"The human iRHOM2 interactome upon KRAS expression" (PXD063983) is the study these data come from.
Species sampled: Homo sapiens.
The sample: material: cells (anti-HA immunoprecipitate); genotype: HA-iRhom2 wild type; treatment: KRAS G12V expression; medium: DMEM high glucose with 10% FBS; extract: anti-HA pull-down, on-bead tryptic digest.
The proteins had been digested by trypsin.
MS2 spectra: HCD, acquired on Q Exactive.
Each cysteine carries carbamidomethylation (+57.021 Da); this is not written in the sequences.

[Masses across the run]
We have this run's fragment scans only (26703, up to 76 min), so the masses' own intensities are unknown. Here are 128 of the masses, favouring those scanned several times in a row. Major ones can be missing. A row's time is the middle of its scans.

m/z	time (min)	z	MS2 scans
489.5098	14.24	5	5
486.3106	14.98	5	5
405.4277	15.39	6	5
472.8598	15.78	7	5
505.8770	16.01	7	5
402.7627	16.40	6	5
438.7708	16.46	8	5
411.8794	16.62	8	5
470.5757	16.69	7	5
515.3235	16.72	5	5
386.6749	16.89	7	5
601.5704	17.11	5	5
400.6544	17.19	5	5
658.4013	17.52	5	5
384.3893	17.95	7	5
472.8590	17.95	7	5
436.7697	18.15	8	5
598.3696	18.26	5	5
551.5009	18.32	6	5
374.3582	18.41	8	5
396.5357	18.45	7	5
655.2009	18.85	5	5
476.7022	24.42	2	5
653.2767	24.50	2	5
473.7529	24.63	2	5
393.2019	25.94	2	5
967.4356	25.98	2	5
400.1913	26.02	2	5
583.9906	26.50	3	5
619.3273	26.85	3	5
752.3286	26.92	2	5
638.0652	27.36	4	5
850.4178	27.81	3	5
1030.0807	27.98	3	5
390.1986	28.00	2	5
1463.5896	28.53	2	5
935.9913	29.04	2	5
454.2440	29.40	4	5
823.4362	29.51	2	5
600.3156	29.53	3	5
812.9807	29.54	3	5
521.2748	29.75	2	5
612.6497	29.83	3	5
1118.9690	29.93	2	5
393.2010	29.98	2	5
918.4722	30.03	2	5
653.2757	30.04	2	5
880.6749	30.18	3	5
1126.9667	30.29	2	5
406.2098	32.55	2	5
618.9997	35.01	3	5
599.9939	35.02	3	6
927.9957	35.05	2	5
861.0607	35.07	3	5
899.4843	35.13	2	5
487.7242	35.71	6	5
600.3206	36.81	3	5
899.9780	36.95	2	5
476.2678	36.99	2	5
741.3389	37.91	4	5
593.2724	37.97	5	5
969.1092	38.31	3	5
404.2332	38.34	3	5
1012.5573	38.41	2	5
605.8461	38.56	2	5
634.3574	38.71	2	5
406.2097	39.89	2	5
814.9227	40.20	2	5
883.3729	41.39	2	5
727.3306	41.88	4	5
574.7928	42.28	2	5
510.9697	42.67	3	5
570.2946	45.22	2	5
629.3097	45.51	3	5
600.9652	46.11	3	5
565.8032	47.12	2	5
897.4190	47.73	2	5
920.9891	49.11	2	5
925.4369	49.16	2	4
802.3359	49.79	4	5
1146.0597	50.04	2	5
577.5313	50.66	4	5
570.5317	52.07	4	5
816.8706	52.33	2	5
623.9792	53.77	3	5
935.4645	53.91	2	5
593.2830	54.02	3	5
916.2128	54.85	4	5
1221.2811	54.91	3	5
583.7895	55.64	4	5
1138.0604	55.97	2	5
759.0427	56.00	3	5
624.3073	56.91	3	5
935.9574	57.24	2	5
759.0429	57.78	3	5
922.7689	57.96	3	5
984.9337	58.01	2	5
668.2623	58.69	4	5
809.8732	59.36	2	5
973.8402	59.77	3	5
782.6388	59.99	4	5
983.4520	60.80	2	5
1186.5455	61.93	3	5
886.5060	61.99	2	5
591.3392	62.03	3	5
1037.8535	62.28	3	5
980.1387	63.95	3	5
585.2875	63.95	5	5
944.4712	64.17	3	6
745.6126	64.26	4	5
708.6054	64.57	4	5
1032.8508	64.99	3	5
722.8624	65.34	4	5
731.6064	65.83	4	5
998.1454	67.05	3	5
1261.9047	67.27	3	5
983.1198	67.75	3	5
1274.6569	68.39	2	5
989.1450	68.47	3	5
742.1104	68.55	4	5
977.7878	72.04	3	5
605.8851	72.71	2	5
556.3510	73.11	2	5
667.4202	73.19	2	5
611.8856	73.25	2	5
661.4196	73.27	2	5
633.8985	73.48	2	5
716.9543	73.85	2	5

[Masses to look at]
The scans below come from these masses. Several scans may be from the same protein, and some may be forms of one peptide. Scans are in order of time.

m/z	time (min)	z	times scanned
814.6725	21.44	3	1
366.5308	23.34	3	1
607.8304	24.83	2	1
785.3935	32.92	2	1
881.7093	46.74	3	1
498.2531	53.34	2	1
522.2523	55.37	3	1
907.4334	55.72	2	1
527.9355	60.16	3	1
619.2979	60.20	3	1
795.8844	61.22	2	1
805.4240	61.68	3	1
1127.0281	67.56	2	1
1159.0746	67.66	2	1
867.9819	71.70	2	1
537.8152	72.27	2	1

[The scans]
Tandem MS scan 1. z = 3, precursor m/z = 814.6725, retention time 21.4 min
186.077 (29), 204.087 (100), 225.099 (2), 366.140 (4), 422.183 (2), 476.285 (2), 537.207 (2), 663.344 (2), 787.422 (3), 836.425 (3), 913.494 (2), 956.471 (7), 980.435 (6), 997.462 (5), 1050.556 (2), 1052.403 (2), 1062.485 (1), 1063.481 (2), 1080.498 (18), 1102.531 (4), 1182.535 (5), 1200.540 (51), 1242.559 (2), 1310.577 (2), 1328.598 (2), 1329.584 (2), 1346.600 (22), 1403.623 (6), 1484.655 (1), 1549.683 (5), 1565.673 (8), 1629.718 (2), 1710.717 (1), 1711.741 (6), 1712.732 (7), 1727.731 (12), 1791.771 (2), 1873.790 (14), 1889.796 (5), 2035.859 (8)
Fragment ions:
b2	225.099
y3	422.183
y4	537.207
Proposed sequence: HSLALGSATEDKDSM(ox)ETDDCSR as its M+1 isotope
How sure: toss-up
Not ruled out: none in contention
Source protein: Nucleoporin NUP188 (NUP188, Q5SRE5), if the peptide is right

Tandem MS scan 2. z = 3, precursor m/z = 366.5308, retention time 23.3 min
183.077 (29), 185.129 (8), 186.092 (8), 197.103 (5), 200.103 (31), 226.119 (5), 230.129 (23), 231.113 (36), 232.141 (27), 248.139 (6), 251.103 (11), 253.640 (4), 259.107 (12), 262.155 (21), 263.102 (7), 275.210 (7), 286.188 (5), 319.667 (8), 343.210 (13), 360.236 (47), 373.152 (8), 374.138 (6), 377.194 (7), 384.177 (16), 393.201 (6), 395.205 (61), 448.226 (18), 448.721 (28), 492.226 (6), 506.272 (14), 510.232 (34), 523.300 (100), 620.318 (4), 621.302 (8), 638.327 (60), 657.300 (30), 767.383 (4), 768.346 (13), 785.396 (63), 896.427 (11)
Fragment ions:
b2	185.129
int. AQ	200.103
y4-NH3^2	253.640
y4^2	262.155
int. FD	263.102
y2-NH3	286.188
y5^2	319.667
y3-NH3	343.210
y3	360.236
int. YGR	377.194
y6^2	393.201
y7-H2O^2	448.226
y7-NH3^2	448.721
y4-NH3	506.272
y4	523.300
y5-H2O	620.318
y5-NH3	621.302
y5	638.327
y6-H2O	767.383
y6	785.396
y7-NH3	896.427
Proposed sequence: LAQFDYGRK
How sure: near certain
Not ruled out: none in contention
Source protein: ATPase family AAA domain-containing protein 3A (ATAD3A, Q9NVI7) (or a close relative)

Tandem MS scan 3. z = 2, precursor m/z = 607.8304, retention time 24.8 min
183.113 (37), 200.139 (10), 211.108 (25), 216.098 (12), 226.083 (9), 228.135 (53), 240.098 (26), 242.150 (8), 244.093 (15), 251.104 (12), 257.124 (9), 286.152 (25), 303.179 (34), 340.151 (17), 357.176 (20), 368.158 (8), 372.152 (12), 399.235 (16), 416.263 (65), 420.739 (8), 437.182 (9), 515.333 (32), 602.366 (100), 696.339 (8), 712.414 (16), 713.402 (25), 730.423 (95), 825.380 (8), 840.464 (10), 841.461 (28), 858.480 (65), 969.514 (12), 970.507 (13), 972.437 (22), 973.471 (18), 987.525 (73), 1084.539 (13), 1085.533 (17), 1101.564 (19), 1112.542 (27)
Fragment ions:
a2	200.139
b2-NH3	211.108
int. QS	216.098
int. NE-H2O	226.083
b2	228.135
int. LQ	242.150
int. NE	244.093
int. QQ	257.124
y2-NH3	286.152
y2	303.179
b3-NH3	340.151
b3	357.176
int. NEQ	372.152
y3-NH3	399.235
y3	416.263
y7-H2O^2	420.739
y4	515.333
y5	602.366
y6-H2O	712.414
y6-NH3	713.402
y6	730.423
y7-H2O	840.464
y7-NH3	841.461
y7	858.480
y8-H2O	969.514
y8-NH3	970.507
y8	987.525
y9-NH3	1084.539
y9-NH3 isotope	1085.533
y9	1101.564
Proposed sequence: LNEQQSVLQR
How sure: near certain
Not ruled out: none in contention
Source protein: Structural maintenance of chromosomes protein 1A (SMC1A, Q14683)

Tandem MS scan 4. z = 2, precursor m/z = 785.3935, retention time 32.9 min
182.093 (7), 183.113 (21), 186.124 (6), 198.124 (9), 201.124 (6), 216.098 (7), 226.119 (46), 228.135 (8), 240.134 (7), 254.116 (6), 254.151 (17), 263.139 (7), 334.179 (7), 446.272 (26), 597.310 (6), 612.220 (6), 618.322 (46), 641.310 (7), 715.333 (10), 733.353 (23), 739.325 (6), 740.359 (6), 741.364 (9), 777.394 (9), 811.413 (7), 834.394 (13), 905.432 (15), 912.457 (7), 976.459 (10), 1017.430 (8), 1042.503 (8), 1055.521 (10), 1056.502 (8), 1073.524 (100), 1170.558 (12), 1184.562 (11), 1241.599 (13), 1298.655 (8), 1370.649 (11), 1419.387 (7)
Fragment ions:
b2-H2O	183.113
int. PQ-CO	198.124
b2	201.124
int. PQ	226.119
int. PAA	240.134
b3-H2O	254.151
y4	446.272
y6	618.322
y13-NH3^2	641.310
y7-H2O	715.333
y7	733.353
y8	834.394
y9	905.432
y11-H2O	1055.521
y11-NH3	1056.502
y11	1073.524
y12-NH3	1184.562
Proposed sequence: VTAPQPAATN(deam)GDLASR
How sure: very likely
Not ruled out: none in contention
Source protein: Calcium-transporting ATPase type 2C member 1 (ATP2C1, P98194)

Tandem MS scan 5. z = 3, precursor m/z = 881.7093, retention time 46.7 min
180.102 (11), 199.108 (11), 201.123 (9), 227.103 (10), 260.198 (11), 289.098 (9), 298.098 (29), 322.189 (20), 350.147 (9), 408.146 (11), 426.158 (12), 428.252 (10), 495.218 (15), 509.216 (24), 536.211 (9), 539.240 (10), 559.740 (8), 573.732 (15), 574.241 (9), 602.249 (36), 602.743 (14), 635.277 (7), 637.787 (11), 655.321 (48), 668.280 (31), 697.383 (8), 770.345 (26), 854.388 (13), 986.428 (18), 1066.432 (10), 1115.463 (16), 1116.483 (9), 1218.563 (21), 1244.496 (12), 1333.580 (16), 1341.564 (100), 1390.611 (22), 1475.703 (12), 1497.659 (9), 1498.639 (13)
Fragment ions:
int. EP-CO	199.108
int. EP	227.103
int. CQ	289.098
b2	298.098
y2	322.189
int. PDH	350.147
b3-H2O	408.146
b3	426.158
b8^2	509.216
int. PDHEG	536.211
b4	539.240
b9^2	573.732
b10^2	602.249
int. PDHEGV	635.277
y5	655.321
b5	668.280
y6	770.345
y8	986.428
y9	1115.463
y10	1244.496
y11	1341.564
y13	1497.659
Proposed sequence: HCQLEPDHEGVPEETDDFGEFR
How sure: near certain
Not ruled out: none in contention
Source protein: Transportin-3 (TNPO3, Q9Y5L0)

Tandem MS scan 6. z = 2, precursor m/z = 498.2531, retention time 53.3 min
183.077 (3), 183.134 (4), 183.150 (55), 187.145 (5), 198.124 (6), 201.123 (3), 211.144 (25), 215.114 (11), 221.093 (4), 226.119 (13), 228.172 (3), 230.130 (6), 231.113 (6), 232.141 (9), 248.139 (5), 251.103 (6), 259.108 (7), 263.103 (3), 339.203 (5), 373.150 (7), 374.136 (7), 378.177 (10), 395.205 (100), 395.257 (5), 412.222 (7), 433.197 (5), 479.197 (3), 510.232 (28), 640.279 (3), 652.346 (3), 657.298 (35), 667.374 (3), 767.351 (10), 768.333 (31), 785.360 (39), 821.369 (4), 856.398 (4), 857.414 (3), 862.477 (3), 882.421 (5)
Fragment ions:
a2	183.150
b2	211.144
y2-NH3	215.114
int. YG	221.093
y2	232.141
int. FD	263.103
b3	339.203
y3-NH3	378.177
y3	395.205
y4	510.232
y5-NH3	640.279
y5	657.298
y6-H2O	767.351
y6-NH3	768.333
y6	785.360
y7	856.398
Proposed sequence: (+26)-LAQFDYGR
How sure: very likely
Not ruled out: none in contention
Source protein: ATPase family AAA domain-containing protein 3A (ATAD3A, Q9NVI7) (or a close relative)

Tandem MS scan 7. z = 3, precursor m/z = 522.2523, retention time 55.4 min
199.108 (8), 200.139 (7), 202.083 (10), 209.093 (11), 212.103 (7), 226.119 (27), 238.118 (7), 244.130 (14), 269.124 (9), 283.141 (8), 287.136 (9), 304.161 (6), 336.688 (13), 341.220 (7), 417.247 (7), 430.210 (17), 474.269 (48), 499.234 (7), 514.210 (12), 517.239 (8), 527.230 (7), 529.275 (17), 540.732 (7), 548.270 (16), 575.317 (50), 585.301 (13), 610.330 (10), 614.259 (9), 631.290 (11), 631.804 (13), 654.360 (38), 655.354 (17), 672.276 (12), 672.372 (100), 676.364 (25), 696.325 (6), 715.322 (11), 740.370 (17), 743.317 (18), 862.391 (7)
Fragment ions:
int. PT	199.108
int. SN	202.083
b2-H2O	226.119
b2	244.130
y2-NH3	287.136
y2	304.161
y6^2	336.688
y3	417.247
b3	430.210
y4	474.269
b4-H2O	499.234
b4	517.239
y5	575.317
b5-NH3	614.259
b5	631.290
y6-H2O	654.360
y6	672.372
Proposed sequence: DKWSNFDPTGLER
How sure: near certain
Not ruled out: none in contention
Source protein: ATPase family AAA domain-containing protein 3A (ATAD3A, Q9NVI7) (or a close relative)

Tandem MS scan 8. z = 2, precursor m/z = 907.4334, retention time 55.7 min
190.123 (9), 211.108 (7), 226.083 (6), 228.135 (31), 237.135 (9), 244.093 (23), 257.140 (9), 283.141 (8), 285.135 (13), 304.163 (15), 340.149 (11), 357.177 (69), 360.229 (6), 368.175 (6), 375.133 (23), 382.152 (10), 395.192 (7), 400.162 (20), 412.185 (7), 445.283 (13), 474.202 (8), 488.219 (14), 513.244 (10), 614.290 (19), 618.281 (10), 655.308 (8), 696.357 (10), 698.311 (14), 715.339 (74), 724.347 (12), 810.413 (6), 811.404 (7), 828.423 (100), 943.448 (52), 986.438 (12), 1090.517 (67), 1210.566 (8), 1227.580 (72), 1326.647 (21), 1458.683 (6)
Fragment ions:
b2-NH3	211.108
int. NE-H2O	226.083
b2	228.135
int. VH	237.135
int. NE	244.093
int. HF-CO	257.140
int. PGQ	283.141
int. HF	285.135
y2	304.163
b3-NH3	340.149
b3	357.177
int. MVH	368.175
int. NEM	375.133
int. HFD	400.162
int. PGQE	412.185
int. NEMV	474.202
b4	488.219
int. HFDL	513.244
y10^2	614.290
y5	618.281
y11-NH3^2	655.308
y6-NH3	698.311
y6	715.339
b6	724.347
y7-H2O	810.413
y7-NH3	811.404
y7	828.423
y8	943.448
b8	986.438
y9	1090.517
y10	1227.580
y11	1326.647
Proposed sequence: INEMVHFDLPGQEER
How sure: near certain
Not ruled out: none in contention
Source protein: ATPase family AAA domain-containing protein 3A (ATAD3A, Q9NVI7)

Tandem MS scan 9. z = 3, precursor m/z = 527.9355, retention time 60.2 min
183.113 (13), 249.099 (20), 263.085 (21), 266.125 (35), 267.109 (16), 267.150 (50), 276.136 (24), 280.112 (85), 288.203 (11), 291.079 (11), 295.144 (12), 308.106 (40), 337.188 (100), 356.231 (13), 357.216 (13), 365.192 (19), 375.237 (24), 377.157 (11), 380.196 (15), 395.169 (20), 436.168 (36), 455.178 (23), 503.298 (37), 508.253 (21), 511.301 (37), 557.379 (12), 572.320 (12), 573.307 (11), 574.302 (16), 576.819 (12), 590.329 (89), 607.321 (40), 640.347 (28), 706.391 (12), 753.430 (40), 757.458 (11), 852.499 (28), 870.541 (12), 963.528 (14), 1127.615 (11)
Fragment ions:
a2	267.150
b2	295.144
y3-H2O	356.231
y3-NH3	357.216
int. EHQ-H2O	377.157
int. LEH	380.196
int. EHQ	395.169
int. CFQ	436.168
b3	455.178
int. LEHQ	508.253
y4	511.301
y5	640.347
y6	753.430
y7	852.499
y8-NH3	963.528
y9	1127.615
Proposed sequence: FFCFQVLEHQVK
How sure: near certain
Not ruled out: none in contention
Source protein: Exportin-T (XPOT, O43592)

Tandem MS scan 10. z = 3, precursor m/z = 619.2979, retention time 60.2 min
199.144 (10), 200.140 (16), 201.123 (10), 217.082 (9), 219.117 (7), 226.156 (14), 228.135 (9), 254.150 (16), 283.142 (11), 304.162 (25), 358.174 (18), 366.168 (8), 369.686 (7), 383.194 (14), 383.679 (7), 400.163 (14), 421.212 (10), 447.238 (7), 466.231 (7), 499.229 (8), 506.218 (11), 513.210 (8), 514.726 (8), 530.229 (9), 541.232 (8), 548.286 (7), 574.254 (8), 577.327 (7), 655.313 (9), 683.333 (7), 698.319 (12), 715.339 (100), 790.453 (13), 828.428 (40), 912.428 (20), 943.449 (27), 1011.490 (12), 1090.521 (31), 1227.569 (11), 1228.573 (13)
Against scan 8, this peptide measures about 42.02 Da heavier. Shared peaks include that scan's y2, y6, y7, y8, y9 and y10. Shifted by that mass: that scan's b4 to 530.229.
Fragment ions:
a2	226.156
b2	254.150
int. PGQ	283.142
y2	304.162
y6^2	358.174
b3-NH3	366.168
b3	383.194
b6^2	383.679
int. HFD	400.163
b4-CH4SO	466.231
int. VHFD	499.229
b8-NH3^2	506.218
b4-NH3	513.210
b8^2	514.726
b4	530.229
y11-NH3^2	655.313
y6-NH3	698.319
y6	715.339
y7	828.428
y8	943.449
y9	1090.521
y10	1227.569
y10 isotope	1228.573
Proposed sequence: (+26)-INEM(ox)VHFDLPGQEER
How sure: very likely
Not ruled out: none in contention
Source protein: ATPase family AAA domain-containing protein 3A (ATAD3A, Q9NVI7)

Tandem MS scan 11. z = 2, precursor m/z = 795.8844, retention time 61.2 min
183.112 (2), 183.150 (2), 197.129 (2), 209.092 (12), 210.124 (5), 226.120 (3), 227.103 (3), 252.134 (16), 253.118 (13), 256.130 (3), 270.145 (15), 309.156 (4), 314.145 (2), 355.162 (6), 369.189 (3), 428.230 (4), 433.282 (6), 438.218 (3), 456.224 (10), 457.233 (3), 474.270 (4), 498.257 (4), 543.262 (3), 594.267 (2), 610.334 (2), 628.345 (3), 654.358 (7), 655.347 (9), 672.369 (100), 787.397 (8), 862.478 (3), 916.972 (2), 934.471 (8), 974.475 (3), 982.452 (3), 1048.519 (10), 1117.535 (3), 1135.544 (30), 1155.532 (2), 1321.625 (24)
Relative to scan 7, the neutral mass is about 26.02 Da heavier. Recurring here: scan 7's y4 and y6. Shifted by that mass: scan 7's b2 to 270.145, b3 to 456.224, b4 to 543.262.
Fragment ions:
b2-H2O	252.134
b2-NH3	253.118
int. PTG	256.130
b2	270.145
a3	428.230
b3-H2O	438.218
b3	456.224
y4	474.270
int. PTGLE	498.257
b4	543.262
y6-H2O	654.358
y6-NH3	655.347
y6	672.369
y7	787.397
y8	934.471
y9	1048.519
y10-H2O	1117.535
y10	1135.544
y11	1321.625
Proposed sequence: (+26)-DKWSNFDPTGLER
How sure: likely
Not ruled out: none in contention
Source protein: ATPase family AAA domain-containing protein 3A (ATAD3A, Q9NVI7) (or a close relative), if the peptide is right

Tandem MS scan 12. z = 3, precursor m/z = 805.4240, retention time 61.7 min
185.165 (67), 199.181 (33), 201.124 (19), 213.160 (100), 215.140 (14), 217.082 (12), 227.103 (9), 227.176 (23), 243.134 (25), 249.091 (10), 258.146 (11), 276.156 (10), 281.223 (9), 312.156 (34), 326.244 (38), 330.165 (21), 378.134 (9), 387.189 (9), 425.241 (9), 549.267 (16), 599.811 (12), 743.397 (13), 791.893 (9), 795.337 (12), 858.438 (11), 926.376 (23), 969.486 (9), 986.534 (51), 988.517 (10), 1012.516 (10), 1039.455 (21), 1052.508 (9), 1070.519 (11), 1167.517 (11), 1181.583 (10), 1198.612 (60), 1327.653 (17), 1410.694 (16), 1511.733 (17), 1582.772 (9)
Fragment ions:
a2	185.165
int. LL-CO	199.181
int. SL	201.124
b2	213.160
int. IE-CO	215.140
int. ES	217.082
int. EP	227.103
int. LL	227.176
int. IE	243.134
int. TM(ox)	249.091
y2-H2O	258.146
y2	276.156
int. IES-H2O	312.156
b3	326.244
int. IES	330.165
int. TM(ox)E	378.134
y3-NH3	387.189
y10^2	599.811
y6	743.397
y8	986.534
y10-NH3	1181.583
y10	1198.612
y11	1327.653
y12-CH4SO	1410.694
y13-CH4SO	1511.733
y14-CH4SO	1582.772
Proposed sequence: VLLIESLATM(ox)EPDSRPELQEK
How sure: very likely
Not ruled out: none in contention
Source protein: Proteasome adapter and scaffold protein ECM29 (ECPAS, Q5VYK3)

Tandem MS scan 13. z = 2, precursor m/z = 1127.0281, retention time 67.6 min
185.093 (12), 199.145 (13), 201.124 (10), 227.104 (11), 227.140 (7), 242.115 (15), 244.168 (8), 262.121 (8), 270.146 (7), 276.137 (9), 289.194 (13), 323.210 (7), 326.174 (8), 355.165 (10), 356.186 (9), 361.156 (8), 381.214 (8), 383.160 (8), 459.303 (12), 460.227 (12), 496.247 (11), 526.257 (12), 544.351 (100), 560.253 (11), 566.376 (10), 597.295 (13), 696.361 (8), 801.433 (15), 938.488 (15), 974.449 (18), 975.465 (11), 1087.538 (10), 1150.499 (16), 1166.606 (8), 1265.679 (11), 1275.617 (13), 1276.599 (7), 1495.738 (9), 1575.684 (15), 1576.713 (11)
Fragment ions: -
Proposed sequence: unidentified

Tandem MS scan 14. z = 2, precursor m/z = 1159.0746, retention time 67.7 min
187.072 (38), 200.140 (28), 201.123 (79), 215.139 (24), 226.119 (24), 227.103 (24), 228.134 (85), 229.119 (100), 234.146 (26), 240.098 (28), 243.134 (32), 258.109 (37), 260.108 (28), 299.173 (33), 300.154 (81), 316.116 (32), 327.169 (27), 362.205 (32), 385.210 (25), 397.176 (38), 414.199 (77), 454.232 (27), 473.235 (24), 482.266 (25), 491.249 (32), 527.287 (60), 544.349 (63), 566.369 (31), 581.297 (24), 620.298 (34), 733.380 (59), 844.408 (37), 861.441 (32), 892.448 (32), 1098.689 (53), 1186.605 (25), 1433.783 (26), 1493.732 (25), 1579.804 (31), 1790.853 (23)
Fragment ions:
b2	187.072
int. LN-CO	200.140
int. TL	215.139
int. LN	228.134
y2	234.146
int. QE-H2O	240.098
int. LE	243.134
int. QE	258.109
int. QM	260.108
int. ALN	299.173
b3	300.154
y3	362.205
b4-NH3	397.176
b4	414.199
y4-H2O	473.235
y4	491.249
b5	527.287
b6-NH3	581.297
y5	620.298
y6	733.380
y7-NH3	844.408
y7	861.441
y10-NH3	1186.605
y15	1790.853
Proposed sequence: DALNLAQMQEQTLQLEQ(deam)QSK
How sure: very likely
Not ruled out: none in contention
Source protein: ATPase family AAA domain-containing protein 3A (ATAD3A, Q9NVI7) (or a close relative)

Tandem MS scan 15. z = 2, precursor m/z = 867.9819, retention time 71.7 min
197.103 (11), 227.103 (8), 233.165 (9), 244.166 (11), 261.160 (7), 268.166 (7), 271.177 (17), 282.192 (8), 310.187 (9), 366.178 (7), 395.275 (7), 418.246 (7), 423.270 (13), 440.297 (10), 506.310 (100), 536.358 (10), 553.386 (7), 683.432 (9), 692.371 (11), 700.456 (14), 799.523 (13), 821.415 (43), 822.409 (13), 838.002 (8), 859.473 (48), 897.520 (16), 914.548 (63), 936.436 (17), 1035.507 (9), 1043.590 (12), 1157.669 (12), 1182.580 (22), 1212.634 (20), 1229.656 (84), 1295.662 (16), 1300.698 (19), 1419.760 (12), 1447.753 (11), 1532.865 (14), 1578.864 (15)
Fragment ions:
b2-NH3	197.103
int. LF-CO	233.165
int. LF	261.160
y2-NH3	271.177
b3-NH3	310.187
y3-NH3	418.246
b4-NH3	423.270
b4	440.297
y4	506.310
b5-NH3	536.358
b5	553.386
b6-NH3	683.432
y6	692.371
b6	700.456
b7	799.523
y7	821.415
precursor-NH3^2	859.473
b8-NH3	897.520
b8	914.548
y8	936.436
y9	1035.507
b9	1043.590
y10	1182.580
b11-NH3	1212.634
b11	1229.656
y11	1295.662
b12	1300.698
a13	1419.760
b13	1447.753
y14	1578.864
Proposed sequence: RGLLLFVDEADAFLR
How sure: near certain
Not ruled out: none in contention
Source protein: ATPase family AAA domain-containing protein 3A (ATAD3A, Q9NVI7) (or a close relative)

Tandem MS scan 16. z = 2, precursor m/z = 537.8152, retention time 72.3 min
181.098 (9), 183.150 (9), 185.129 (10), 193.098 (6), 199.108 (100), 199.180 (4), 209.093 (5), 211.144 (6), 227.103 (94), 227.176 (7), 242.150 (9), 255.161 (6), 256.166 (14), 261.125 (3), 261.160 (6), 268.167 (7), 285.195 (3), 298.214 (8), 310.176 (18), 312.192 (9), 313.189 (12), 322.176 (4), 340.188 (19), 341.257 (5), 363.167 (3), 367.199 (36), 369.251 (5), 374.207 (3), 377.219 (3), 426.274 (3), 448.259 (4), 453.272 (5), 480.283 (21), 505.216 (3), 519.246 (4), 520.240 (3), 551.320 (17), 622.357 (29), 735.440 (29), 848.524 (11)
Fragment ions:
int. AL	185.129
a2	199.108
int. LL-CO	199.180
b2-H2O	209.093
b2	227.103
int. LL	227.176
int. ALG	242.150
int. LAA	256.166
int. ALL	298.214
y2	310.176
a3	312.192
int. AALG	313.189
b3-H2O	322.176
b3	340.188
y3	367.199
int. ALLA	369.251
b4	453.272
y4	480.283
y5	551.320
y6	622.357
y7	735.440
y8	848.524
Proposed sequence: (+26)-EALLAALGYK
How sure: very likely
Not ruled out: none in contention
Source protein: Multiple myeloma tumor-associated protein 2 (MMTAG2, Q9BU76)

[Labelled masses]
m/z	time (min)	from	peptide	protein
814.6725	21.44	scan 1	HSLALGSATEDKDSM(ox)ETDDCSR as its M+1 isotope (only a guess)	NUP188, if the peptide is right
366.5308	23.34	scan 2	LAQFDYGRK	ATAD3A (or a close relative)
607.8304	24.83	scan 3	LNEQQSVLQR	SMC1A
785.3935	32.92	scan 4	VTAPQPAATN(deam)GDLASR	ATP2C1
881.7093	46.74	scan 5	HCQLEPDHEGVPEETDDFGEFR	TNPO3
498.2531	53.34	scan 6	(+26)-LAQFDYGR	ATAD3A (or a close relative)
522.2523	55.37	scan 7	DKWSNFDPTGLER	ATAD3A (or a close relative)
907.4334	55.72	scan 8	INEMVHFDLPGQEER	ATAD3A
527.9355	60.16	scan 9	FFCFQVLEHQVK	XPOT
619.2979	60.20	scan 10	(+26)-INEM(ox)VHFDLPGQEER	ATAD3A
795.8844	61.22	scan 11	(+26)-DKWSNFDPTGLER (uncertain)	ATAD3A (or a close relative), if the peptide is right
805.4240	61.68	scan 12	VLLIESLATM(ox)EPDSRPELQEK	ECPAS
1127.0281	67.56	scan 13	unknown	-
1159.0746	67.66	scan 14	DALNLAQMQEQTLQLEQ(deam)QSK	ATAD3A (or a close relative)
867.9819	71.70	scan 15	RGLLLFVDEADAFLR	ATAD3A (or a close relative)
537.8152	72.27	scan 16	(+26)-EALLAALGYK	MMTAG2

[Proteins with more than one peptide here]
- Scans 2, 6, 7, 8, 10, 14 and 15: 6 peptides of ATPase family AAA domain-containing protein 3A (ATAD3A, Q9NVI7). These scans cover residues 45-57, 73-92, 404-418, 467-481 and 506-514 of its 586 residues. 5 of the peptides could also come from a close relative. Scan 11 may belong here too.